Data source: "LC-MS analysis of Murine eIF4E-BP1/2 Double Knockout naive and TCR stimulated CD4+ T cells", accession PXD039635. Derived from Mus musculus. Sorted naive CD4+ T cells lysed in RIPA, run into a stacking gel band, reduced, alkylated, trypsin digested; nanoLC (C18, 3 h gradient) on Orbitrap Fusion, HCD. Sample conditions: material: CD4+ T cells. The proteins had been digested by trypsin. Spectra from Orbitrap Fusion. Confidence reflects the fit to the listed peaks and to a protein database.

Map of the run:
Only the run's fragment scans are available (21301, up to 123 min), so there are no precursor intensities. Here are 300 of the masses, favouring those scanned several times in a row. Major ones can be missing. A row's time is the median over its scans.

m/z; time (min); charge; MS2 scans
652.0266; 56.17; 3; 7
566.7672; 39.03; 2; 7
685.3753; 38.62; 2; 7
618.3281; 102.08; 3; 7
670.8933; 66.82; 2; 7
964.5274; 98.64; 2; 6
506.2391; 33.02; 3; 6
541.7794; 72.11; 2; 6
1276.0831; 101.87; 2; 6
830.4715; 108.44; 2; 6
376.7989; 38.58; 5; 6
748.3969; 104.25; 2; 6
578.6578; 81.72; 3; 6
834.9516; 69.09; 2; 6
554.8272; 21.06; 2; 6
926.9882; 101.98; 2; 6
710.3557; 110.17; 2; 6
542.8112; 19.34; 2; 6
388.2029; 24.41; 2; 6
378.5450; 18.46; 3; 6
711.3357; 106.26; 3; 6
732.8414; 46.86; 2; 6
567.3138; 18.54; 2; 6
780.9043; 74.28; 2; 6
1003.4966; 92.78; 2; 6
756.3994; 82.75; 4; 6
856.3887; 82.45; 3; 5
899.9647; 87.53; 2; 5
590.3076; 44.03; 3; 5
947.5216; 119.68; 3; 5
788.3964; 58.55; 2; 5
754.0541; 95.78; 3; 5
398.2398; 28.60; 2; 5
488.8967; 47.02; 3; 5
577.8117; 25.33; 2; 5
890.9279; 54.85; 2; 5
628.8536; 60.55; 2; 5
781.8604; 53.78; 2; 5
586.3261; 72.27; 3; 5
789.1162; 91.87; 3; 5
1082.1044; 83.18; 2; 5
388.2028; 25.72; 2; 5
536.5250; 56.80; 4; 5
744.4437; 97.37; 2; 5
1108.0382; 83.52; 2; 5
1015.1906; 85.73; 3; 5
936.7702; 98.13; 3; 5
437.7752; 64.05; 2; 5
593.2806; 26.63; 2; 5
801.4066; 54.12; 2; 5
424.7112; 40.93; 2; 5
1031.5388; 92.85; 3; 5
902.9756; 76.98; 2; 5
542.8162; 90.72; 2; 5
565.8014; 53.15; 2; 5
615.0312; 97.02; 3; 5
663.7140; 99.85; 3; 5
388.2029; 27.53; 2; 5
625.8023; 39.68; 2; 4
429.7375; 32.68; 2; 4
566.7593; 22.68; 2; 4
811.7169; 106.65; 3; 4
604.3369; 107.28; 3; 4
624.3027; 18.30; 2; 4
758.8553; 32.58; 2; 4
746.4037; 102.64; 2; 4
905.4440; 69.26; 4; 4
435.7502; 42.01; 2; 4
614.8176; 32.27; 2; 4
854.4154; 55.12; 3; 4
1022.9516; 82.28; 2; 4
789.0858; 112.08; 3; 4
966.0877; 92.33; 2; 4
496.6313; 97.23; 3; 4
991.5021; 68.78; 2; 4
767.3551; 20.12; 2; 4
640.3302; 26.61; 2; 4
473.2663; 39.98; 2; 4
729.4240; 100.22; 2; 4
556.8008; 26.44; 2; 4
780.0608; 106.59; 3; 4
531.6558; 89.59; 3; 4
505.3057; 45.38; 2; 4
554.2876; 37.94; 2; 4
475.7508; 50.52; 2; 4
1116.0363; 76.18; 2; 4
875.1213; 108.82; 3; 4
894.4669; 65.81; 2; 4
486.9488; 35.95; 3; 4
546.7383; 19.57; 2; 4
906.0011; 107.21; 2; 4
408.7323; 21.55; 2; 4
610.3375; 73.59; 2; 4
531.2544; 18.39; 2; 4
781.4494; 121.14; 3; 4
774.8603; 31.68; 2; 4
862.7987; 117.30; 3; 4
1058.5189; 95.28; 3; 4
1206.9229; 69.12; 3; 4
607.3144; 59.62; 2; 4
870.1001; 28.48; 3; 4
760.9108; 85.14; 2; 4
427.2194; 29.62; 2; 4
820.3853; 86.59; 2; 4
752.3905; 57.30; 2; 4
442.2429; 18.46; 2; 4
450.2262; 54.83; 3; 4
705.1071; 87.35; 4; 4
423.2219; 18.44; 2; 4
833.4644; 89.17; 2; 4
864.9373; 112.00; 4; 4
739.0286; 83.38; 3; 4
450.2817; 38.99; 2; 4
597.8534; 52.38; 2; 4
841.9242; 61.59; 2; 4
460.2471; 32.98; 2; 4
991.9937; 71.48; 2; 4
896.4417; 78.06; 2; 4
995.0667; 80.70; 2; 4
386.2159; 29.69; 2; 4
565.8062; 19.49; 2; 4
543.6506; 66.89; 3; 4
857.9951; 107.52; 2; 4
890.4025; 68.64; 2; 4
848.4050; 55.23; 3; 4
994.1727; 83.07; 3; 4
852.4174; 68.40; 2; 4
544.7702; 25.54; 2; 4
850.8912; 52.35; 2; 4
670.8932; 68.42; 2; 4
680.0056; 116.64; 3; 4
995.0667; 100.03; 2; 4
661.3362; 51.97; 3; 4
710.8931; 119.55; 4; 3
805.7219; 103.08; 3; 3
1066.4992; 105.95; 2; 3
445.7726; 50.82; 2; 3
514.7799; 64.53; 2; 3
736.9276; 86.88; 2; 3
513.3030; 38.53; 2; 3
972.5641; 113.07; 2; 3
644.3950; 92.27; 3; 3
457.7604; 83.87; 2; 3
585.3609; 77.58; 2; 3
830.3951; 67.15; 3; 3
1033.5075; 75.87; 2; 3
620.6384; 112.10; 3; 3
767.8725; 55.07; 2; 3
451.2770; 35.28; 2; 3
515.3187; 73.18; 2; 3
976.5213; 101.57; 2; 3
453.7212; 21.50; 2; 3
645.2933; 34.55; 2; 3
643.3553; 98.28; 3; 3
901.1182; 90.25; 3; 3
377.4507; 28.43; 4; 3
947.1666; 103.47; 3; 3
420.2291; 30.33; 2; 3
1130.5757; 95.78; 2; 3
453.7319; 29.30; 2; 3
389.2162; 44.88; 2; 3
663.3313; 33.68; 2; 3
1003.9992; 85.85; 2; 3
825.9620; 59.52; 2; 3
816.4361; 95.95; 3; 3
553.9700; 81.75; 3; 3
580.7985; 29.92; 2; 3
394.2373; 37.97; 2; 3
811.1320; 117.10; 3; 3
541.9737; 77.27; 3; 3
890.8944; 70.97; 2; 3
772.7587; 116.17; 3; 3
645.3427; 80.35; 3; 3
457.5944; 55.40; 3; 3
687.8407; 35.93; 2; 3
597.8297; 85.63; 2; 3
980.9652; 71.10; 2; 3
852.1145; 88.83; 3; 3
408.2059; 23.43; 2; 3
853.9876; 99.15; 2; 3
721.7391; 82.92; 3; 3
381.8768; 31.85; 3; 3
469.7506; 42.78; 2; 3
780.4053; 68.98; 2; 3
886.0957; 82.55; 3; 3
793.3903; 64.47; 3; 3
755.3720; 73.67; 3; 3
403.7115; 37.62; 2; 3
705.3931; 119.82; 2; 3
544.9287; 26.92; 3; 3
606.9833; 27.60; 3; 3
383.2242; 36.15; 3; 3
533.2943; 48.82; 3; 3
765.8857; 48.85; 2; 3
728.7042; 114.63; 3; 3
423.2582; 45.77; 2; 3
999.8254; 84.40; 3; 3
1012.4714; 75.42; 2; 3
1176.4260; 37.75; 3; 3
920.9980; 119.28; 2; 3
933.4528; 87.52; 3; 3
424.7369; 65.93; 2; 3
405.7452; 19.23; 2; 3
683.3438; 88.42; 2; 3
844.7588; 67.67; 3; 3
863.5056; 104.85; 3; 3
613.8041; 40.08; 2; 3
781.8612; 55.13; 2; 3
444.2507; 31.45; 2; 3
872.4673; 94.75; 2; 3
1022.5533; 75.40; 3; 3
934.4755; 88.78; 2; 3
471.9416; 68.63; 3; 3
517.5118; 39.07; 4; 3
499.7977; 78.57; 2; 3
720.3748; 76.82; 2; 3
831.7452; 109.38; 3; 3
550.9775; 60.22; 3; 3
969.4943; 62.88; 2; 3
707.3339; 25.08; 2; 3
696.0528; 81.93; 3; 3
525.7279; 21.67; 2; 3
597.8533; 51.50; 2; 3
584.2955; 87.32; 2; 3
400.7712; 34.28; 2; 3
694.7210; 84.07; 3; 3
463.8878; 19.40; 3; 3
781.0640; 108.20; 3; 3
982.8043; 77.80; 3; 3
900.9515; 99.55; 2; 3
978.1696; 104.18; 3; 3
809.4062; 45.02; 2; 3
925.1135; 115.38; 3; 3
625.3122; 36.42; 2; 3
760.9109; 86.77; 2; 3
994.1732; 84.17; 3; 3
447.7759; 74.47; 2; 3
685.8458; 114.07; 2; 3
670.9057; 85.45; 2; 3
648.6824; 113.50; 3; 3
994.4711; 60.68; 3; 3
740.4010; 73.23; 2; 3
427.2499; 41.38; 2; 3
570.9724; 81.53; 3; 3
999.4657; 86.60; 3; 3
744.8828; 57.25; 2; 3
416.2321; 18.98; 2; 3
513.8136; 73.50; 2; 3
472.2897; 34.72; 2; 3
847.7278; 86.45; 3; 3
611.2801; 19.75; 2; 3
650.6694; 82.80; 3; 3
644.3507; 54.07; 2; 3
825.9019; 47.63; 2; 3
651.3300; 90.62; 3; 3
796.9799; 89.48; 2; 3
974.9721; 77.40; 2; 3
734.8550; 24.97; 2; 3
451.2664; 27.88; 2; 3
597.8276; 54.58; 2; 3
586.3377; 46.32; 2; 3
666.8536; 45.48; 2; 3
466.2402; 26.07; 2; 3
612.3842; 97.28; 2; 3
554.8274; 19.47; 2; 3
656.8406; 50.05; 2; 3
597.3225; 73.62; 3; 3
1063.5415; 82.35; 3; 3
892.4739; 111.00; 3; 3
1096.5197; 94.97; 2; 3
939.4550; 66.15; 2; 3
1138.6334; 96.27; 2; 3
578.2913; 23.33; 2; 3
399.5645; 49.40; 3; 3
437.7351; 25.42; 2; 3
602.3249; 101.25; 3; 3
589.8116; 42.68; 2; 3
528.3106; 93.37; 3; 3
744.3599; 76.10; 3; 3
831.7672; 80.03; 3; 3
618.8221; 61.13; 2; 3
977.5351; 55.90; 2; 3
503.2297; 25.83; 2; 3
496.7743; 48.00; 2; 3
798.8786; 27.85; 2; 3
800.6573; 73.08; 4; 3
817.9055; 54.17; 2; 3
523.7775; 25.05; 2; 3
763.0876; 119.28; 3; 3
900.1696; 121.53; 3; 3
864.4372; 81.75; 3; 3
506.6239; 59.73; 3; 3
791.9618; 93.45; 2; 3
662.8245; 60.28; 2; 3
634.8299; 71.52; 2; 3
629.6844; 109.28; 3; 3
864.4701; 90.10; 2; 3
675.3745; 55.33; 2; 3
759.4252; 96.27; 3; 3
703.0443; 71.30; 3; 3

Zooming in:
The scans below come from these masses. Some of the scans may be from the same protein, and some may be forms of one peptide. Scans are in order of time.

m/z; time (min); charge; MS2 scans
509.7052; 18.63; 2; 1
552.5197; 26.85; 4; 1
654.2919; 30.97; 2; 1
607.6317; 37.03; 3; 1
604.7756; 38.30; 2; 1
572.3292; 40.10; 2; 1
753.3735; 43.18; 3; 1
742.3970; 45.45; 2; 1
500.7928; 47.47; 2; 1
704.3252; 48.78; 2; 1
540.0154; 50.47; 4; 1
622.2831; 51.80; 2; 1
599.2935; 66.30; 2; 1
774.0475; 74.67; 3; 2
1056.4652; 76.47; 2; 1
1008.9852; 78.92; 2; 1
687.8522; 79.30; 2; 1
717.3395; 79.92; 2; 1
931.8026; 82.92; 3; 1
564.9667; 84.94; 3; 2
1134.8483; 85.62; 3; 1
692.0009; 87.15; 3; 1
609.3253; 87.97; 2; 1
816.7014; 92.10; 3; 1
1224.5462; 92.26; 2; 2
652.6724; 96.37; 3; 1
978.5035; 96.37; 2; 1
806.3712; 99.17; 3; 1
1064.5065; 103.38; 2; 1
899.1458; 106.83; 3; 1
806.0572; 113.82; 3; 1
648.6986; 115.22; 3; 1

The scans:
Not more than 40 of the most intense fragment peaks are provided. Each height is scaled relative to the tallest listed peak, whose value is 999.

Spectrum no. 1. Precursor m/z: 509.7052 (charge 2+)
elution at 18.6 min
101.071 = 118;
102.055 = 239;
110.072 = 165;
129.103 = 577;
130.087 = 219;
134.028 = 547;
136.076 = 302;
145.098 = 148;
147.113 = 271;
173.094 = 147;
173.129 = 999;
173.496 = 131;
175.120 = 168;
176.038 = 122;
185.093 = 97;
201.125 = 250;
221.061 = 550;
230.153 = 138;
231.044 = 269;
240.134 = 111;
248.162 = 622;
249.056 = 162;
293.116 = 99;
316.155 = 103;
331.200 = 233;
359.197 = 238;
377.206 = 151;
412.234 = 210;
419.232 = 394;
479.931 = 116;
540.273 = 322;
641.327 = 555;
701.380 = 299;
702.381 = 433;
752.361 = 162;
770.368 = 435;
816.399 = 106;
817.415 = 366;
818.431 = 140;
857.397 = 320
Candidate peptides: {"C[Carboxymethyl]SETYETK": "99%"}
From: SUN domain-containing protein 2 (Sun2, Q8BJS4) (or a close relative)
Fragment ions:
y2	248.162
y1-H2O	129.103
y5	641.327
a2	221.061
a1	134.028
y6	770.368
y4	540.273
y7	857.397
immonium Y	136.076
y1	147.113
b2-H2O	231.044
immonium E	102.055
y3-H2O	359.197
y1-NH3	130.087
y6-H2O	752.361
b2	249.056
y3	377.206
y2-H2O	230.153
YE internal	293.116

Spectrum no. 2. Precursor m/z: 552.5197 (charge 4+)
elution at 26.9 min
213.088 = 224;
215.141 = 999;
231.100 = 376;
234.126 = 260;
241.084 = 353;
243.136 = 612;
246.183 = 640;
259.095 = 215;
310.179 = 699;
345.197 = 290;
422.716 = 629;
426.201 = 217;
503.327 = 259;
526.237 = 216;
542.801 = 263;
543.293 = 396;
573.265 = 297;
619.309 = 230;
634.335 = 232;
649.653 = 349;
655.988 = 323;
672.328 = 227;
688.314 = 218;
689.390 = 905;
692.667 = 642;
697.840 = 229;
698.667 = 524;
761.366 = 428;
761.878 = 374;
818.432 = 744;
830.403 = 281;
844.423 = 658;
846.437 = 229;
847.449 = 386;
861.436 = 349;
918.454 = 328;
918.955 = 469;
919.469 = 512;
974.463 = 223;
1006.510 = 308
Candidate peptides: {"IEENSLKEEESTEGEKEVK": "99%"}
From: Chromodomain-helicase-DNA-binding protein 4 (Chd4, Q6PDQ2)
Fragment ions:
a2	215.141
y6	689.390
y7	818.432
y2	246.183
b2	243.136
y18^3+	698.667
y16^2+ iso1	918.955
y13^2+	761.366
TE internal	231.100
EE-H2O internal	241.084
y15^2+	861.436
y16^2+	918.454
y9	1006.510
y6^2+	345.197
y4	503.327
TE-H2O internal	213.088
y17-NH3^2+	974.463
y12-H2O^2+	688.314
EE internal	259.095

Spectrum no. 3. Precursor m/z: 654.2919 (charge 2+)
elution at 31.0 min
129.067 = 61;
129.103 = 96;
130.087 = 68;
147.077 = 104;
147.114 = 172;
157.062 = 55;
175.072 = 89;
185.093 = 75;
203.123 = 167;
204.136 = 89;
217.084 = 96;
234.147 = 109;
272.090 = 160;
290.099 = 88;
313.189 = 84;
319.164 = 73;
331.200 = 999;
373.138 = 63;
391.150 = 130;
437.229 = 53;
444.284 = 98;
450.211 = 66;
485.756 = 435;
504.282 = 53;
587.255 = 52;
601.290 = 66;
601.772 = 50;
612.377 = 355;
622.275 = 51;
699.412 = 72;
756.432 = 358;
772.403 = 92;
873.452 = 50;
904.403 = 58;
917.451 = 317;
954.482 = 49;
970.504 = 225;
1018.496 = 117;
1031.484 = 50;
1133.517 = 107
Candidate peptides: {"SSDTC[Carboxymethyl]GSPALPSK": "99%"}
From: Amyloid beta A4 precursor protein-binding family B member 1-interacting protein (Apbb1ip, Q8R5A3)
Fragment ions:
y3	331.200
y8	756.432
y6	612.377
y9	917.451
y1	147.114
b3-H2O	272.090
b4	391.150
y10	1018.496
y2	234.147
y11	1133.517
a2	147.077
y4	444.284
DT internal	217.084
y1-H2O	129.103
b2	175.072
b3	290.099
y3-H2O	313.189
SP internal	185.093
y7	699.412
y1-NH3	130.087
b4-H2O	373.138
b2-H2O	157.062
y12-H2O^2+	601.772

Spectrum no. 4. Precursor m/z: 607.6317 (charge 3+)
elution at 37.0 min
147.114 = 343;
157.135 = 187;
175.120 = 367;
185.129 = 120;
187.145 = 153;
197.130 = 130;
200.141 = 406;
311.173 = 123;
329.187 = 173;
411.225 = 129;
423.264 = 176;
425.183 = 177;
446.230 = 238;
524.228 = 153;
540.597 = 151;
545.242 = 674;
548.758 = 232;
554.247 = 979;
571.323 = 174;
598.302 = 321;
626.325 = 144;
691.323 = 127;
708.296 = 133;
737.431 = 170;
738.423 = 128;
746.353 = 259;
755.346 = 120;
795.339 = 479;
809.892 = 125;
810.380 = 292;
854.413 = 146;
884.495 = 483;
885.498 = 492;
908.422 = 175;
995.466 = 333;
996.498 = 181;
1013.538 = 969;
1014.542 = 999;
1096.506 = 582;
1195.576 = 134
Candidate peptides: {"LAQQNAVTSLSEDC[Carboxymethyl]KR": "99%"}
From: Protein-tyrosine kinase 2-beta (Ptk2b, Q9QVP9)
Fragment ions:
y9	1096.506
y6	795.339
y1	175.120
y8	995.466
y10^2+	598.302
y14-NH3^2+	810.380
y13-NH3^2+	746.353
y9^2+	548.758
a2	157.135
y7	908.422
y15^2+	854.413
b6	626.325
y10	1195.576
y5	708.296
y14-H2O^2+	809.892
b2	185.129
Probably co-isolated: AKEFTNVYIK, charge 2, m/z 606.83; its peaks: y1 147.114, b2 200.141, b3 329.187, y3 423.264, y6 737.431, y7 884.495, y8 1013.538

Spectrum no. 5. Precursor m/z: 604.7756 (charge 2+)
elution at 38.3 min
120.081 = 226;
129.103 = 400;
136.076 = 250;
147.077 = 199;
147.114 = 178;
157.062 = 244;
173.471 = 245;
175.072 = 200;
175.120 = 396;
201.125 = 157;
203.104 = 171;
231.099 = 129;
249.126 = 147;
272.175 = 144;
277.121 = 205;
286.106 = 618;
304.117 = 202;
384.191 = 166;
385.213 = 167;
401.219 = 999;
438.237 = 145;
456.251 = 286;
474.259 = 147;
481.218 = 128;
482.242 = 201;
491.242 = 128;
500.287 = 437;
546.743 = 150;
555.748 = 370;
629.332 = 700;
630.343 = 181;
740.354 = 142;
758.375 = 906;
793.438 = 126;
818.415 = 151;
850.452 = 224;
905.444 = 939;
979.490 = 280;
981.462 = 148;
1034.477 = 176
Candidate peptides: {"SSEFEEVPER": "99%"}
From: Interferon regulatory factor 9 (Irf9, Q61179)
Fragment ions:
y3	401.219
y7	905.444
y6	758.375
y5	629.332
b3-H2O	286.106
y4	500.287
y1	175.120
b2-H2O	157.062
immonium F	120.081
EF internal	277.121
b3	304.117
b2	175.072
a2	147.077
y8	1034.477
y3-NH3	384.191
EF-CO internal	249.126

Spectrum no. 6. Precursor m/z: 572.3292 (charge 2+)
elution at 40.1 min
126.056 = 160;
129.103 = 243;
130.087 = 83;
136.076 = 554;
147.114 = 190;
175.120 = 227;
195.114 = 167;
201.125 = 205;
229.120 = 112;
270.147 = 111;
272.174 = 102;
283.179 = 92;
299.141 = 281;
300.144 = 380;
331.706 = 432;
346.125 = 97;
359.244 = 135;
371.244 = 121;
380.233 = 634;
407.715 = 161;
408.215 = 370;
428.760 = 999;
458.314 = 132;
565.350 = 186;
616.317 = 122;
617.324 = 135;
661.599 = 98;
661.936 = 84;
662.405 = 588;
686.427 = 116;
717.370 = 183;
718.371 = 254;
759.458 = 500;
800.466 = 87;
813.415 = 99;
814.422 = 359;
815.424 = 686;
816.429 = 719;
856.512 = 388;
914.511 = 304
Candidate peptides: {"SSLPPPPPPVR": "99%"}
From: Amyloid beta A4 precursor protein-binding family B member 1-interacting protein (Apbb1ip, Q8R5A3)
Fragment ions:
y8^2+	428.760
y7^2+	380.233
y6	662.405
y7	759.458
y6^2+	331.706
y8	856.512
y1	175.120
y5	565.350
y3	371.244
b3-H2O	270.147
y5^2+	283.179

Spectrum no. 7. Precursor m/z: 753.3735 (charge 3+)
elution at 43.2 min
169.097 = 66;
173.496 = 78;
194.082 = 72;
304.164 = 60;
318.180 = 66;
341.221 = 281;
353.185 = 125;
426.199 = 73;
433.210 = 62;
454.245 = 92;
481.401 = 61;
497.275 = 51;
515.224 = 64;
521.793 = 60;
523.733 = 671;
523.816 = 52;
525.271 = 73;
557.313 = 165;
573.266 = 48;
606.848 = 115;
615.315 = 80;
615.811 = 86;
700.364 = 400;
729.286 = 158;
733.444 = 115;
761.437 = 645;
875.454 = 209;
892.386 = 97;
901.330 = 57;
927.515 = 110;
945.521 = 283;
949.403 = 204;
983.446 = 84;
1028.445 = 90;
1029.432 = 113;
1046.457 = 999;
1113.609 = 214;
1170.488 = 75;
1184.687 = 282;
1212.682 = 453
Candidate peptides: {"[Acetyl]-M[Oxidation]RSEEGAGGLGAALAARGPSWR": "60%"}
From: UPF3 regulator of nonsense transcripts homolog A (Yeast) (Upf3a, Q3ULJ3), if the peptide is right
Fragment ions:
b10	1046.457
b10^2+	523.733
y12	1212.682
b10-NH3	1029.432
b10-H2O	1028.445
b10-NH3^2+	515.224

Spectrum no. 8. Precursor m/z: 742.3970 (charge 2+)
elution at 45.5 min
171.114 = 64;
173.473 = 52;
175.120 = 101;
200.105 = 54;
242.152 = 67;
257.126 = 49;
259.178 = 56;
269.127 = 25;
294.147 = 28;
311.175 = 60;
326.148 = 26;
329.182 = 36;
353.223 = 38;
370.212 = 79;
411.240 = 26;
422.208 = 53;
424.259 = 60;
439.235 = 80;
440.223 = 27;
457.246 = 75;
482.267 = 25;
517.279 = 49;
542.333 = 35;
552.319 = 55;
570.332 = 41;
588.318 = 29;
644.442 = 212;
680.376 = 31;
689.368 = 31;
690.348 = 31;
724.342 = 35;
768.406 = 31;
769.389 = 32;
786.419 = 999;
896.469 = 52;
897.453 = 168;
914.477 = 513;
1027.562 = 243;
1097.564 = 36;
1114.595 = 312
Candidate peptides: {"LGAQSIQPTANLDR": "99%"}
From: Protein-tyrosine kinase 2-beta (Ptk2b, Q9QVP9)
Fragment ions:
y7	786.419
y8	914.477
y10	1114.595
y9	1027.562
y8-NH3	897.453
y1	175.120
b5-H2O	439.235
b4	370.212
b5	457.246
b3	242.152
b2	171.114
QSI-H2O internal	311.175
b6-H2O	552.319
AQ internal	200.105
y8-H2O	896.469
GAQ internal	257.126
y4	517.279
b6	570.332
y10-NH3	1097.564
QSI internal	329.182
a6	542.333
y7-NH3	769.389
y6	689.368
b7-H2O	680.376
y7-H2O	768.406
y5	588.318
b5-NH3	440.223

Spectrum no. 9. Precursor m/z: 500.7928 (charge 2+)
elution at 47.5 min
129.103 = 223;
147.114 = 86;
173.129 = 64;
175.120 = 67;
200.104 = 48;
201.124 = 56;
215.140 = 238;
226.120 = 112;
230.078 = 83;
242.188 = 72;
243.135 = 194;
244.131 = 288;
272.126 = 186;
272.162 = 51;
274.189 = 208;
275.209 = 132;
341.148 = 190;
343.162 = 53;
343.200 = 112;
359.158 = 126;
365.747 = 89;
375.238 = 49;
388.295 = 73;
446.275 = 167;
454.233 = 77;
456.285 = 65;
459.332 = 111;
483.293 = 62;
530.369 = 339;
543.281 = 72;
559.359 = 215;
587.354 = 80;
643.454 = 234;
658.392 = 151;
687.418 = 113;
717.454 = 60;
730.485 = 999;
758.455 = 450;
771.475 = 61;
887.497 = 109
Candidate peptides: {"LEAQLASLR": "99%"}
From: SUN domain-containing protein 2 (Sun2, Q8BJS4)
Fragment ions:
y7	758.455
a2	215.140
y5	559.359
b2	243.135
y4	446.275
y6	687.418
y8	887.497
y1	175.120
LAS internal	272.162
y3	375.238
Probably co-isolated: NDLAVVDVR, charge 2, m/z 500.77; its peaks: b2 230.078, y2 274.189, b3 343.162, y5 587.354, y6 658.392, y7 771.475

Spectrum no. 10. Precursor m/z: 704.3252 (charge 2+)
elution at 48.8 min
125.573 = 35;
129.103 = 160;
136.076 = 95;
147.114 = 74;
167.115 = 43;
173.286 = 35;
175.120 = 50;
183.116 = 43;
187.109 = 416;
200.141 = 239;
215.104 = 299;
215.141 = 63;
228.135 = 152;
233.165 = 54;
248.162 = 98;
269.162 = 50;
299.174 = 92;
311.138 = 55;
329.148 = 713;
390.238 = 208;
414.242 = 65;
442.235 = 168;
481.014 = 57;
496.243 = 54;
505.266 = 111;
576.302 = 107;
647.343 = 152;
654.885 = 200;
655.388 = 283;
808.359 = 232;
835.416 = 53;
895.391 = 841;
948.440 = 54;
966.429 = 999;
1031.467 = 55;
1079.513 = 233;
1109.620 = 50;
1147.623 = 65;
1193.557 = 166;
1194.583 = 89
Candidate peptides: {"DVNLASC[Carboxymethyl]AADGSVK": "99%"}
From: U4/U6 small nuclear ribonucleoprotein Prp4 (Prpf4, Q9DAW6)
Fragment ions:
y10	966.429
y9	895.391
b3	329.148
a2	187.109
b2	215.104
NL-CO internal	200.141
y11	1079.513
y8	808.359
y4	390.238
b4	442.235
y12	1193.557
y1-H2O	129.103
y7	647.343
NL internal	228.135
y5	505.266
y6	576.302
NLA internal	299.174
y1	147.114
b3-H2O	311.138
b5-NH3	496.243

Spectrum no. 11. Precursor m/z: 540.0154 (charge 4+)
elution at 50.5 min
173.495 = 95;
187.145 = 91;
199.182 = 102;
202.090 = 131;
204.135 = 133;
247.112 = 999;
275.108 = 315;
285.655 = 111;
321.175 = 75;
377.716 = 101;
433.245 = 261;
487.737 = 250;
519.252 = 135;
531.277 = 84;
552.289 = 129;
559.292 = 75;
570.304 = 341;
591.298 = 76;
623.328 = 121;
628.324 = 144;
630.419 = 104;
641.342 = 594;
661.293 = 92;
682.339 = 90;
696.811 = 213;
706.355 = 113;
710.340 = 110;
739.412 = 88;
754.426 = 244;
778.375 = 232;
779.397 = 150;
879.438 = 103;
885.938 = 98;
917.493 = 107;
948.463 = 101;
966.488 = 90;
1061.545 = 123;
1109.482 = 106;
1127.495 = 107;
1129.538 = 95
Candidate peptides: {"LC[Carboxymethyl]LTLHNNEGSYLAHTQGK": "99%"}
From: Splicing factor 3A subunit 2 (Sf3a2, Q62203)
Fragment ions:
a2	247.112
y6	641.342
y5	570.304
b2	275.108
y4	433.245
y7	754.426
y14^2+	778.375
y17^3+	628.324
y14^3+	519.252
y2	204.135
y5-H2O	552.289
y10	1061.545
y6-H2O	623.328
y5^2+	285.655
y8	917.493
y7^2+	377.716
y10^2+	531.277
y6^2+	321.175

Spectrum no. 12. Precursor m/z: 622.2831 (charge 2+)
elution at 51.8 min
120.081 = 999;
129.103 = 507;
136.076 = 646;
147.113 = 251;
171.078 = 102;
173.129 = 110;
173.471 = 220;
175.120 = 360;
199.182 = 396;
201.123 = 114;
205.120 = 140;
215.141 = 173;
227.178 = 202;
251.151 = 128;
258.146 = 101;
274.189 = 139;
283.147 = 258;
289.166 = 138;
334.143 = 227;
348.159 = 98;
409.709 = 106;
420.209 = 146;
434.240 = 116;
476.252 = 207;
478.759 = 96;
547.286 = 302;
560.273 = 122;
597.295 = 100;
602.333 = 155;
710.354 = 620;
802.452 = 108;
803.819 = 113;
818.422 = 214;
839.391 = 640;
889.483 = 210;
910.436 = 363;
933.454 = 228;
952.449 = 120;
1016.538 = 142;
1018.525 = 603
Candidate peptides: {"ADFAEYASVDR": "99%"}
From: Phosphoprotein associated with glycosphingolipid-enriched microdomains 1 (Pag1, Q3U1F9)
Fragment ions:
immonium F	120.081
immonium Y	136.076
y7	839.391
y6	710.354
y8	910.436
y1	175.120
y5	547.286
b3	334.143
y4	476.252
y7^2+	420.209
ASV internal	258.146
FAE internal	348.159

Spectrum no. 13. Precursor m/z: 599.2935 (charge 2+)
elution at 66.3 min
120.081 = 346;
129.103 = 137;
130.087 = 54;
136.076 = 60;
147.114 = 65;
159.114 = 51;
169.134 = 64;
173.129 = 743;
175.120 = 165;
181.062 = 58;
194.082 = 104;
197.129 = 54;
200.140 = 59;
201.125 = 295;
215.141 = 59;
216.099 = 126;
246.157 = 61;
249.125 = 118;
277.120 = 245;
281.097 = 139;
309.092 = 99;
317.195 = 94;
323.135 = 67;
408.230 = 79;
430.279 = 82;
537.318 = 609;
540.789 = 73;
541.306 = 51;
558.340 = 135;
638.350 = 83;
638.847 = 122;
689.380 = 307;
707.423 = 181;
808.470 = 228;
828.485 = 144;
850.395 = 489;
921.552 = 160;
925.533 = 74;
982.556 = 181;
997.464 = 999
Candidate peptides: {"TVFC[Carboxymethyl]MQLAAR": "99%"}
From: RNA-binding protein 39 (Rbm39, Q8VH51)
Fragment ions:
y8	997.464
a2	173.129
y7	850.395
immonium F	120.081
y6	689.380
b2	201.125
y1	175.120
FC[Carboxymethyl]-CO internal	281.097
y5	558.340
FC[Carboxymethyl] internal	309.092
y3	317.195
y4	430.279
y2	246.157
y5-NH3	541.306

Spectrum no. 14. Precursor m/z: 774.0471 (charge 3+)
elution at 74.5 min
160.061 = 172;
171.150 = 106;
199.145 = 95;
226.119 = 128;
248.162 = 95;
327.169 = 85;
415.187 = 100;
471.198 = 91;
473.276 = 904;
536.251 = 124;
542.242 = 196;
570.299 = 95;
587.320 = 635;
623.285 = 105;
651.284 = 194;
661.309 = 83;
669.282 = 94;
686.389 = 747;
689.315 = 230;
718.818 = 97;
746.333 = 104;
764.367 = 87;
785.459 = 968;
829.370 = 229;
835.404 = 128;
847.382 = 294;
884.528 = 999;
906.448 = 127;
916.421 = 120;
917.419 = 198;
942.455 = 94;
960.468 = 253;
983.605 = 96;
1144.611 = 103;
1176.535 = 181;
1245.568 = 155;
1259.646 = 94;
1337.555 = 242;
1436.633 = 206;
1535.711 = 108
Candidate peptides: {"GHFEAFGTLTDC[Carboxymethyl]VVVVNPQTK": "99%"}
From: Heterogeneous nuclear ribonucleoprotein A0 (Hnrnpa0, Q9CX86)
Fragment ions:
y8	884.528
y7	785.459
y4	473.276
y6	686.389
y5	587.320
b8	847.382
b9	960.468
b12	1337.555
b6	689.315
b8-H2O	829.370
b13	1436.633
b5	542.242
b11	1176.535
PQ internal	226.119
b14	1535.711
VV-CO internal	171.150
b7	746.333
y10	1144.611
b8-H2O^2+	415.187
b13^2+	718.818
y9	983.605
VV internal	199.145
y2	248.162
y5-NH3	570.299
y11	1259.646
b12^2+	669.282
b9-H2O	942.455
b4	471.198
PQT internal	327.169

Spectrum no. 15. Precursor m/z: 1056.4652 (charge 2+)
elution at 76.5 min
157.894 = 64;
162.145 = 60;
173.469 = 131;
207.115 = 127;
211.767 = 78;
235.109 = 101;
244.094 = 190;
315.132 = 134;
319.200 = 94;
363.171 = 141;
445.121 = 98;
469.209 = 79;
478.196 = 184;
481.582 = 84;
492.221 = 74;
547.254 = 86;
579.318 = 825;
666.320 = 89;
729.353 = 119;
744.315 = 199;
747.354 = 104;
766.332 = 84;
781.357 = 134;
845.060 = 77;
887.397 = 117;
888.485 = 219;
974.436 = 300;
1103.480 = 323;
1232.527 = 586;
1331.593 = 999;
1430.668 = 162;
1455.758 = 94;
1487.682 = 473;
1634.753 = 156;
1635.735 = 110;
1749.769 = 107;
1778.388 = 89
Candidate peptides: {"YAQDFGVVEESC[Carboxymethyl]FPYTAK": "99%"}
From: Dipeptidyl peptidase 1 (Ctsc, P97821)
Fragment ions:
y11	1331.593
y5	579.318
y10	1232.527
y13	1487.682
y9	1103.480
y8	974.436
QD internal	244.094
b4	478.196
y12	1430.668
y14	1634.753
b3	363.171
b7	781.357
AQD internal	315.132
a2	207.115
y7	887.397
y15	1749.769
b2	235.109
y3	319.200

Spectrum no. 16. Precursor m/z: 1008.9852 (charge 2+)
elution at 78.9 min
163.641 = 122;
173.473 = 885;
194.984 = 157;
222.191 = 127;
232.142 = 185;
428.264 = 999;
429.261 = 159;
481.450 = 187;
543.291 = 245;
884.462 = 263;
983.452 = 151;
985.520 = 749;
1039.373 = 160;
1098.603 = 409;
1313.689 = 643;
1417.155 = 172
Candidate peptides: {"AC[Carboxymethyl]ADATLSQITNNIDPVGR": "90%"}
From: Guanine nucleotide-binding protein G(I)/G(S)/G(T) subunit beta-1 (Gnb1, P62874)
Fragment ions:
y4	428.264
y9	985.520
y12	1313.689
y10	1098.603
y8	884.462
y5	543.291
y2	232.142

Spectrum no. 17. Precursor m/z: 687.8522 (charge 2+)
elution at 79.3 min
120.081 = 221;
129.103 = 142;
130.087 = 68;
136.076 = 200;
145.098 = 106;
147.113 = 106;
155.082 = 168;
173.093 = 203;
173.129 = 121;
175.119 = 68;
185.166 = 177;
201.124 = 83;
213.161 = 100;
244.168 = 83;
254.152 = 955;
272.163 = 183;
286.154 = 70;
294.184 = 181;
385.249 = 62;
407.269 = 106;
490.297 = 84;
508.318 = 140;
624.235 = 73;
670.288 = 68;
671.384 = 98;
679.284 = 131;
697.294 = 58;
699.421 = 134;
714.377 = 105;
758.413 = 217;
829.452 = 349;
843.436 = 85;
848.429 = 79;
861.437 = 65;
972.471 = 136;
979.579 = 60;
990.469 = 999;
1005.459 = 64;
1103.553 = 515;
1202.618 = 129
Candidate peptides: {"ATVLC[Carboxymethyl]ASYTLFK": "99%"}
From: Replication protein A 14 kDa subunit (Rpa3, Q9CQ71)
Fragment ions:
y8	990.469
b3-H2O	254.152
y9	1103.553
y7	829.452
immonium F	120.081
y6	758.413
b2	173.093
immonium Y	136.076
b3	272.163
y2	294.184
VL-CO internal	185.166
b2-H2O	155.082
y1-H2O	129.103
y4	508.318
y10	1202.618
TV-CO internal	173.129
a2	145.098
y3	407.269
y1	147.113
VL internal	213.161
y5	671.384
a3	244.168
TV internal	201.124
y1-NH3	130.087
b4	385.249

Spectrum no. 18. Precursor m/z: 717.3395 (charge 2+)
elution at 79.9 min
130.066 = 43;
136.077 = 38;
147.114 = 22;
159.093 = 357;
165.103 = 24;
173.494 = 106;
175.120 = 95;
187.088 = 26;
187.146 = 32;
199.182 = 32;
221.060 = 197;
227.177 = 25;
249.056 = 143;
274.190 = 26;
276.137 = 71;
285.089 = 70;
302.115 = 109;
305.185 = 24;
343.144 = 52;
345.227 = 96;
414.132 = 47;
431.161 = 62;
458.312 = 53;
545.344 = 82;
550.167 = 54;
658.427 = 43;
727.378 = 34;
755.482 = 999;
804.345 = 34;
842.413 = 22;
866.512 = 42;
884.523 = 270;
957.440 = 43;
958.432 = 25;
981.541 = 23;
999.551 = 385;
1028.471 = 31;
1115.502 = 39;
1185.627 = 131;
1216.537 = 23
Candidate peptides: {"SC[Carboxymethyl]WDEPLSIAVR": "99%"}
From: Acyl-coenzyme A thioesterase 2, mitochondrial (Acot2, Q9QYR9) (or a close relative)
Fragment ions:
y7	755.482
y9	999.551
immonium W	159.093
y8	884.523
a2	221.060
b2	249.056
y10	1185.627
WD internal	302.115
y3	345.227
y1	175.120
y5	545.344
WDE internal	431.161
b4	550.167
y4	458.312
y6	658.427
y8-H2O	866.512
y2	274.190
y9-H2O	981.541

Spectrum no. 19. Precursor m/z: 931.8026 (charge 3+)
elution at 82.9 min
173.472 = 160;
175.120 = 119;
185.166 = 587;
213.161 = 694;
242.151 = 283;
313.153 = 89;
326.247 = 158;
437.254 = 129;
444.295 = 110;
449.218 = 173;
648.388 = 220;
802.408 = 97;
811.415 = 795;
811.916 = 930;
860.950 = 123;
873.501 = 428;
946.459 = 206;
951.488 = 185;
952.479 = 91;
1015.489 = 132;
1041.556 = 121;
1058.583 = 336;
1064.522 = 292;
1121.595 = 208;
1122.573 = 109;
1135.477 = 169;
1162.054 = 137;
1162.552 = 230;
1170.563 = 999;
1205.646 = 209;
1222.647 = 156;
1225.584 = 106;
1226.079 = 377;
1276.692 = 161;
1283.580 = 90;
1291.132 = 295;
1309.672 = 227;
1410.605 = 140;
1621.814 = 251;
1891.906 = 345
Candidate peptides: {"VILQPDVHPGNC[Carboxymethyl]WAFQGPQGFAVVR": "99%"}
From: SUN domain-containing protein 2 (Sun2, Q8BJS4)
Fragment ions:
y21^2+	1170.563
b2	213.161
a2	185.166
y8	873.501
y22-NH3^2+	1226.079
y17	1891.906
y10	1058.583
y23^2+	1291.132
y19^2+	1064.522
LQ internal	242.151
y21-NH3^2+ iso1	1162.552
y6	648.388
y11	1205.646
y17^2+	946.459
PDVH internal	449.218
y12	1276.692
b3	326.247
y21-NH3^2+	1162.054
y8^2+	437.254
y10-NH3	1041.556
y1	175.120
y4	444.295
y22-H2O^2+	1225.584

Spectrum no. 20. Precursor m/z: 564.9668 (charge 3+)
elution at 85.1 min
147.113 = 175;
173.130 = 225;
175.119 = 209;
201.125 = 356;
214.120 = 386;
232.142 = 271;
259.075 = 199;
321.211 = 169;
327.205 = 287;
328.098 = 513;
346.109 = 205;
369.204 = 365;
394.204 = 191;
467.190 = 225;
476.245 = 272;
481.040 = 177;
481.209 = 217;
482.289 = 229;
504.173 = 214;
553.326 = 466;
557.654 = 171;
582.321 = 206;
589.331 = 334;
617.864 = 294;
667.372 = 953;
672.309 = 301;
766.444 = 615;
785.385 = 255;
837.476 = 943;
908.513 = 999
Candidate peptides: {"C[Carboxymethyl]PSIAAAIAAVNALHGR": "99%"}
From: RNA-binding protein 39 (Rbm39, Q8VH51)
Fragment ions:
y9	908.513
y6	667.372
y8	837.476
y7	766.444
b3-H2O	328.098
y5	553.326
VN internal	214.120
y3	369.204
SI internal	201.125
b7	672.309
y13^2+	617.864
IAAA internal	327.205
y2	232.142
b8	785.385
y4	482.289
SI-CO internal	173.130
y1	175.119
b3	346.109
b2	259.075

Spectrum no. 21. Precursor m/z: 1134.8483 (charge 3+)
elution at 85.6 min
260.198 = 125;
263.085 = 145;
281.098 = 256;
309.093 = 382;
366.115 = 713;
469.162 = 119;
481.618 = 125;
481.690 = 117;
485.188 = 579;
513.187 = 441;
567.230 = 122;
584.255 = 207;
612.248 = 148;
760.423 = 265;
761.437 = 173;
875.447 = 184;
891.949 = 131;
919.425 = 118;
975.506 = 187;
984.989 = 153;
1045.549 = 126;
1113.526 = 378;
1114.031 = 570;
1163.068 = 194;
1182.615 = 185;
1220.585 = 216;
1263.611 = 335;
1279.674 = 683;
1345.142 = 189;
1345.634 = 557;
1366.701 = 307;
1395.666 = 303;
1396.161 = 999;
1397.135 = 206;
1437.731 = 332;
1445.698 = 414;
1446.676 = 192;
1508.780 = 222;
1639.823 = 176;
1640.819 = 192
Candidate peptides: {"C[Carboxymethyl]FGFVTYSNVEEADAAMAASPHAVDGNTVELK as its M+1 isotope": "95%"}
From: Heterogeneous nuclear ribonucleoprotein A0 (Hnrnpa0, Q9CX86)
Fragment ions:
y27^2+ iso1	1396.161
b3	366.115
y12	1279.674
a4	485.188
y22^2+ iso1	1114.031
y26^2+ iso1	1345.634
b4	513.187
b2	309.093
y22^2+	1113.526
y25^2+	1263.611
y14	1437.731
y13	1366.701
y27^2+	1395.666
y7	760.423
a2	281.098
y15	1508.780
a5	584.255
y23^2+	1163.068
y16 iso1	1640.819
y26^2+	1345.142
y11	1182.615
y8	875.447
y16	1639.823
b5	612.248
y10	1045.549
y2	260.198

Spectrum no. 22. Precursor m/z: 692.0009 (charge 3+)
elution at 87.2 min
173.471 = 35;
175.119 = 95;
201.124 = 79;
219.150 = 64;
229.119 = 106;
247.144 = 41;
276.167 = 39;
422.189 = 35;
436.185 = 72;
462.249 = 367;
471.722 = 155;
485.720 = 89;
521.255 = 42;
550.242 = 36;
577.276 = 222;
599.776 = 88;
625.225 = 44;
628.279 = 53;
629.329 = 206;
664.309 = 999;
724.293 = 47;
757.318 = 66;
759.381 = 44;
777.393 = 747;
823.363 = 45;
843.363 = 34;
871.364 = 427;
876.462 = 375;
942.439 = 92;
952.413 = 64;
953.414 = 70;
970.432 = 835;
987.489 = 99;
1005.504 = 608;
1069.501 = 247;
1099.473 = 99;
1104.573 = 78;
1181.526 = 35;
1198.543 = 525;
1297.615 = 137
Candidate peptides: {"VFEDHENVVEVLSDWTR": "99%"}
From: Amyloid beta A4 precursor protein-binding family B member 1-interacting protein (Apbb1ip, Q8R5A3)
Fragment ions:
y5	664.309
b8	970.432
y6	777.393
y8	1005.504
b10	1198.543
b7	871.364
y7	876.462
y3	462.249
b9	1069.501
y4	577.276
b11	1297.615
VE internal	229.119
y8-H2O	987.489
y1	175.119
a8	942.439
b8^2+	485.720
b10^2+	599.776
LS internal	201.124
y9	1104.573
b7^2+	436.185
b8-NH3	953.414
b6	757.318
b8-H2O	952.413
a2	219.150
b5	628.279
y6-H2O	759.381
b2	247.144
y2	276.167
b10-NH3	1181.526
a7	843.363

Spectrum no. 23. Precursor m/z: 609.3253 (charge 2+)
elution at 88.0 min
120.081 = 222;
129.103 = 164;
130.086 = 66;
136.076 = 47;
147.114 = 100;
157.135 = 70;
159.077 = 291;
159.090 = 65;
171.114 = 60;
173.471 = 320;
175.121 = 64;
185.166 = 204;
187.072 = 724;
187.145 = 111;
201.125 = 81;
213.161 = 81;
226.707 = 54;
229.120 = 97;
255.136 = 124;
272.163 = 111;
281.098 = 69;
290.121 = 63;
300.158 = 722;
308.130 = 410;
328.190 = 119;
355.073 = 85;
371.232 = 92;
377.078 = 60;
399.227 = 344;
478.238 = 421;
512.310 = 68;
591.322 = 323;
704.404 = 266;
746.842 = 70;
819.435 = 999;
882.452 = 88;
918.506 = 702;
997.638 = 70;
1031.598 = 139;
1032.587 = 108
Candidate peptides: {"DALVDIIGIC[Carboxymethyl]K": "99%"}
From: Replication protein A 70 kDa DNA-binding subunit (Rpa1, Q8VEE4)
Fragment ions:
y7	819.435
b2	187.072
b3	300.158
y8	918.506
y4	478.238
y2	308.130
b4	399.227
y5	591.322
a2	159.077
y6	704.404
LV-CO internal	185.166
y1-H2O	129.103
y9	1031.598
LVD internal	328.190
a3	272.163
y1	147.114
DI internal	229.120
a4	371.232
DI-CO internal	201.125
LV internal	213.161
y1-NH3	130.086
y2-H2O	290.121
IG internal	171.114

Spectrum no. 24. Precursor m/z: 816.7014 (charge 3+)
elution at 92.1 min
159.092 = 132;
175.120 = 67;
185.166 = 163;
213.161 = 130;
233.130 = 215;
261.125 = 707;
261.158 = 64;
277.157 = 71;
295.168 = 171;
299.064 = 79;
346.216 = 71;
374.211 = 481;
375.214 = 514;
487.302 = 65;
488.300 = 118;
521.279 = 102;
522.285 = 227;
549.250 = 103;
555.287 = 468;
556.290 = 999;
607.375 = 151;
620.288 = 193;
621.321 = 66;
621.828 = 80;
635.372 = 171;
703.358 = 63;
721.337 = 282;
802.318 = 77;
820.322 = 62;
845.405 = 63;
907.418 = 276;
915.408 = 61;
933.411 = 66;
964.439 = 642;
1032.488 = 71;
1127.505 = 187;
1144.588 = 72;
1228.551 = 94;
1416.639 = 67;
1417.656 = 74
Candidate peptides: {"LVTSPC[Carboxymethyl]C[Carboxymethyl]IVTSTYGWTANMER": "99%"}
From: Heat shock protein HSP 90-alpha (Hsp90aa1, P07901)
Fragment ions:
y8	964.439
y6	721.337
y7	907.418
y5	620.288
y9	1127.505
a2	185.166
immonium W	159.092
b2	213.161
y4	549.250
y10	1228.551
b7-H2O	802.318
b9	1032.488
y1	175.120
y12	1416.639
b8	933.411
b7	820.322
b8-H2O	915.408

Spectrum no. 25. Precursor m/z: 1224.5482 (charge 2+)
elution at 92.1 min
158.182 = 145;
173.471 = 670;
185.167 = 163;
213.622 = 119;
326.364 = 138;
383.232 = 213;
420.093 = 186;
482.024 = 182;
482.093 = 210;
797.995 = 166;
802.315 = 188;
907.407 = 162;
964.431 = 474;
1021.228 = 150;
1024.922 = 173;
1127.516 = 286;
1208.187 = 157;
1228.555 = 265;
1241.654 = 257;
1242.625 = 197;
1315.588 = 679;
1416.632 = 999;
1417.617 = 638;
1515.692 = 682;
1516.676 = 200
Same neutral mass as scan 24, in a different charge state and at about the same time. The peaks in common include scan 24's y7, y8, y9, y10 and y12.
Candidate peptides: {"LVTSPC[Carboxymethyl]C[Carboxymethyl]IVTSTYGWTANMER": "90%"}
From: Heat shock protein HSP 90-alpha (Hsp90aa1, P07901)
Fragment ions:
y12	1416.632
y13	1515.692
y11	1315.588
y8	964.431
y9	1127.516
y10	1228.555
b4-H2O	383.232
b7-H2O	802.315
PC[Carboxymethyl]C[Carboxymethyl] internal	420.093
a2	185.167
y7	907.407

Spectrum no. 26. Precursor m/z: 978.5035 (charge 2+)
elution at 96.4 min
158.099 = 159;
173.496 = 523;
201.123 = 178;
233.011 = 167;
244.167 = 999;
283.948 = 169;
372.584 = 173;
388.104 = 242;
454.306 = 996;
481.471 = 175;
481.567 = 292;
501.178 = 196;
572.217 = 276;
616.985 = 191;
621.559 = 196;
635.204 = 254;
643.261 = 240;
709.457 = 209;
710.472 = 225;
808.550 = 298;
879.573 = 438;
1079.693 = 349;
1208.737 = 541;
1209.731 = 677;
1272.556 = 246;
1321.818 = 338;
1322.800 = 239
Candidate peptides: {"GTDEC[Carboxymethyl]AIESIAVAAIPIPK": "90%"}
From: Dipeptidyl peptidase 1 (Ctsc, P97821)
Fragment ions:
y2	244.167
y4	454.306
y12 iso1	1209.731
y12	1208.737
y9	879.573
y11	1079.693
y13	1321.818
b6	635.204
SI internal	201.123

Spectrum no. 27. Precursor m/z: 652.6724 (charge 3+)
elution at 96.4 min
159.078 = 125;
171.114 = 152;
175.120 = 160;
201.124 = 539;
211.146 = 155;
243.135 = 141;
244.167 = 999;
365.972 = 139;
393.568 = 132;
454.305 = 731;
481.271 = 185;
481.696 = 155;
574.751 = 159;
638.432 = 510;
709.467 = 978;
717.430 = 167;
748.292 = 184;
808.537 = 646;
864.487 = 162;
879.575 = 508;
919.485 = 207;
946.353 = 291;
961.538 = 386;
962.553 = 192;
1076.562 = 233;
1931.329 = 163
Same neutral mass as scan 26, in a different charge state and at about the same time. The peaks in common include scan 26's y2, y4 and y9.
Candidate peptides: {"GTDEC[Carboxymethyl]AIESIAVAAIPIPK": "90%"}
From: Dipeptidyl peptidase 1 (Ctsc, P97821)
Fragment ions:
y2	244.167
y7	709.467
y4	454.305
y8	808.537
SI internal	201.124
y6	638.432
y9	879.575
b9-H2O	946.353
b7	748.292
IP internal	211.146
AV internal	171.114
IE internal	243.135
b2	159.078

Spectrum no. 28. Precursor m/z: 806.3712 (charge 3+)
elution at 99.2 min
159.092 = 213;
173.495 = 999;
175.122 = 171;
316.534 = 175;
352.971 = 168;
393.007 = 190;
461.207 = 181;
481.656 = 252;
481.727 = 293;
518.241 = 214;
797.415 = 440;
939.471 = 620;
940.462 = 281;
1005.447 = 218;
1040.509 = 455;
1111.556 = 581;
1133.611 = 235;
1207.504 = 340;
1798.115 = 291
Candidate peptides: {"VSC[Carboxymethyl]LGVTDDGMAVATGSWDSFLK": "60%"}
From: Guanine nucleotide-binding protein G(I)/G(S)/G(T) subunit beta-1 (Gnb1, P62874) (or a close relative), if the peptide is right
Fragment ions:
y8	939.471
y10	1111.556
y9	1040.509
b12	1207.504
b5	518.241
immonium W	159.092
b4	461.207

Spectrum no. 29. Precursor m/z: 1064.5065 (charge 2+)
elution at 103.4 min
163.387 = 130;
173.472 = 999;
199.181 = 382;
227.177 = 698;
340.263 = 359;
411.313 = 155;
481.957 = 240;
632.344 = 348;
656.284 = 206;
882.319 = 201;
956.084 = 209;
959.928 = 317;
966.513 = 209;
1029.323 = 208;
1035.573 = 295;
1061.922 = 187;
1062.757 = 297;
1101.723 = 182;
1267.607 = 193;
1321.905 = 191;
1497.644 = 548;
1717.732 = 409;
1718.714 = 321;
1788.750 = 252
Candidate peptides: {"LLLAGYDDFNC[Carboxymethyl]NVWDALK": "90%"}
From: Guanine nucleotide-binding protein G(I)/G(S)/G(T) subunit beta-1 (Gnb1, P62874)
Fragment ions:
b2	227.177
y12	1497.644
y14	1717.732
a2	199.181
b3	340.263
y5	632.344
y15	1788.750

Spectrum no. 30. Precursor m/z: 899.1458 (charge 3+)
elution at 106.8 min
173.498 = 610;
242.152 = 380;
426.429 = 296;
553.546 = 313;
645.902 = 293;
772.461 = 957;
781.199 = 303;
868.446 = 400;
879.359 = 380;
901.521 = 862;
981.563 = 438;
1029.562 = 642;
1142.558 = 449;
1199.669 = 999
Candidate peptides: {"C[Carboxymethyl]LPLEETQAVLQLGIEGAPQSLSIK": "60%"}
From: Protein-tyrosine kinase 2-beta (Ptk2b, Q9QVP9), if the peptide is right
Fragment ions:
y12	1199.669
y7	772.461
y10	1029.562
b10	1142.558
LQ internal	242.152

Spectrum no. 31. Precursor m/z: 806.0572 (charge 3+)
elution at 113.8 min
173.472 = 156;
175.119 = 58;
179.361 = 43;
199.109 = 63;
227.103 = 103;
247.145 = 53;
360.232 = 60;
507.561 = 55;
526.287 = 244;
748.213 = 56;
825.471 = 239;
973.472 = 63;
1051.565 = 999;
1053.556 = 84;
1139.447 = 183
Candidate peptides: {"VFIMDNC[Carboxymethyl]EELIPEYLNFIR": "90%"}
From: Heat shock protein HSP 90-alpha (Hsp90aa1, P07901)
Fragment ions:
y8	1051.565
y8^2+	526.287
y6	825.471
b9	1139.447
PE internal	227.103
PE-CO internal	199.109
b3	360.232
y1	175.119
b2	247.145

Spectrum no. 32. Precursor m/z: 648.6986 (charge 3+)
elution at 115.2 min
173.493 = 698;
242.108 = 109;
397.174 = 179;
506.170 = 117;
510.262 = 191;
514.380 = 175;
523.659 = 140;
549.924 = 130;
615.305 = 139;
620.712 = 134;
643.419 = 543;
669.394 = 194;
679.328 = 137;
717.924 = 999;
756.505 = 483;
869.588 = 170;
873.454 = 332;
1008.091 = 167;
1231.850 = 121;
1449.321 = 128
Candidate peptides: {"SDPPLPPGGQELLELLLR": "90%"}
From: G-protein-signaling modulator 3 (Gpsm3, Q3U1Z5)
Fragment ions:
y13^2+	717.924
y5	643.419
y6	756.505
y12^2+	669.394
b5	510.262
b4	397.174
y4	514.380
y7	869.588

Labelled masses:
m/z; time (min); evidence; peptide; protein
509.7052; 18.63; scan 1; C[Carboxymethyl]SETYETK; Sun2 (or a close relative)
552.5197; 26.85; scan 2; IEENSLKEEESTEGEKEVK; Chd4
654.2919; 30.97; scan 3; SSDTC[Carboxymethyl]GSPALPSK; Apbb1ip
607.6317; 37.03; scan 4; LAQQNAVTSLSEDC[Carboxymethyl]KR; Ptk2b
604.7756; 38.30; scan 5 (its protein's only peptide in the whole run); SSEFEEVPER; Irf9 (rests on one peptide)
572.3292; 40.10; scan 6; SSLPPPPPPVR; Apbb1ip
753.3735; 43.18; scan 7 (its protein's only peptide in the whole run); [Acetyl]-M[Oxidation]RSEEGAGGLGAALAARGPSWR (uncertain); Upf3a, if the peptide is right (rests on one peptide)
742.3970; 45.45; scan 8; LGAQSIQPTANLDR; Ptk2b
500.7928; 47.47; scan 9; LEAQLASLR; Sun2
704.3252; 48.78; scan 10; DVNLASC[Carboxymethyl]AADGSVK; Prpf4
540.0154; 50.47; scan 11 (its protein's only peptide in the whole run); LC[Carboxymethyl]LTLHNNEGSYLAHTQGK; Sf3a2 (rests on one peptide)
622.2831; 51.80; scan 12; ADFAEYASVDR; Pag1
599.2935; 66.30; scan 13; TVFC[Carboxymethyl]MQLAAR; Rbm39
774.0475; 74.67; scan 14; GHFEAFGTLTDC[Carboxymethyl]VVVVNPQTK; Hnrnpa0
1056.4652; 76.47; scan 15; YAQDFGVVEESC[Carboxymethyl]FPYTAK; Ctsc
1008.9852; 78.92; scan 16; AC[Carboxymethyl]ADATLSQITNNIDPVGR; Gnb1
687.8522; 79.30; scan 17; ATVLC[Carboxymethyl]ASYTLFK; Rpa3
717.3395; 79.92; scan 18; SC[Carboxymethyl]WDEPLSIAVR; Acot2 (or a close relative)
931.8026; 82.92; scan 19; VILQPDVHPGNC[Carboxymethyl]WAFQGPQGFAVVR; Sun2
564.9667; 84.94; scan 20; C[Carboxymethyl]PSIAAAIAAVNALHGR; Rbm39
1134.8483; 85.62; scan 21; C[Carboxymethyl]FGFVTYSNVEEADAAMAASPHAVDGNTVELK as its M+1 isotope; Hnrnpa0
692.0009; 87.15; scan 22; VFEDHENVVEVLSDWTR; Apbb1ip
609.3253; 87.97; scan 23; DALVDIIGIC[Carboxymethyl]K; Rpa1
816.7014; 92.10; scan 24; LVTSPC[Carboxymethyl]C[Carboxymethyl]IVTSTYGWTANMER; Hsp90aa1
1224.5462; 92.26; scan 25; LVTSPC[Carboxymethyl]C[Carboxymethyl]IVTSTYGWTANMER; Hsp90aa1
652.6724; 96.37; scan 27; GTDEC[Carboxymethyl]AIESIAVAAIPIPK; Ctsc
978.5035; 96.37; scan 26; GTDEC[Carboxymethyl]AIESIAVAAIPIPK; Ctsc
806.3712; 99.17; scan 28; VSC[Carboxymethyl]LGVTDDGMAVATGSWDSFLK (uncertain); Gnb1 (or a close relative), if the peptide is right
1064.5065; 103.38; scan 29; LLLAGYDDFNC[Carboxymethyl]NVWDALK; Gnb1
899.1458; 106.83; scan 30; C[Carboxymethyl]LPLEETQAVLQLGIEGAPQSLSIK (uncertain); Ptk2b, if the peptide is right
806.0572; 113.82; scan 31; VFIMDNC[Carboxymethyl]EELIPEYLNFIR; Hsp90aa1
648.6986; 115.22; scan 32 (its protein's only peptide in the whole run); SDPPLPPGGQELLELLLR; Gpsm3 (rests on one peptide)

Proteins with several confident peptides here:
- Scans 1, 9 and 19: 3 peptides of SUN domain-containing protein 2 (Sun2, Q8BJS4). These scans cover residues 428-436, 577-584 and 604-628 of its 731 residues. 1 of the peptides could also come from a close relative.
- Scans 3, 6 and 22: 3 peptides of Amyloid beta A4 precursor protein-binding family B member 1-interacting protein (Apbb1ip, Q8R5A3). These scans cover residues 236-252, 519-529 and 531-543 of its 670 residues.
- Scans 4 and 8: 2 peptides of Protein-tyrosine kinase 2-beta (Ptk2b, Q9QVP9). These scans cover residues 862-875 and 959-974 of its 1009 residues. Scan 30 may belong here too.
- Scans 13 and 20: 2 peptides of RNA-binding protein 39 (Rbm39, Q8VH51). These scans cover residues 154-163 and 478-494 of its 530 residues.
- Scans 14 and 21: 2 peptides of Heterogeneous nuclear ribonucleoprotein A0 (Hnrnpa0, Q9CX86). These scans cover residues 25-45 and 49-80 of its 305 residues.
- Scans 15, 26 and 27: 2 peptides of Dipeptidyl peptidase 1 (Ctsc, P97821). These scans cover residues 309-326 and 443-461 of its 462 residues.
- Scans 16 and 29: 2 peptides of Guanine nucleotide-binding protein G(I)/G(S)/G(T) subunit beta-1 (Gnb1, P62874). These scans cover residues 24-42 and 284-301 of its 340 residues. Scan 28 may belong here too.
- Scans 24, 25 and 31: 2 peptides of Heat shock protein HSP 90-alpha (Hsp90aa1, P07901). These scans cover residues 369-387 and 593-613 of its 733 residues.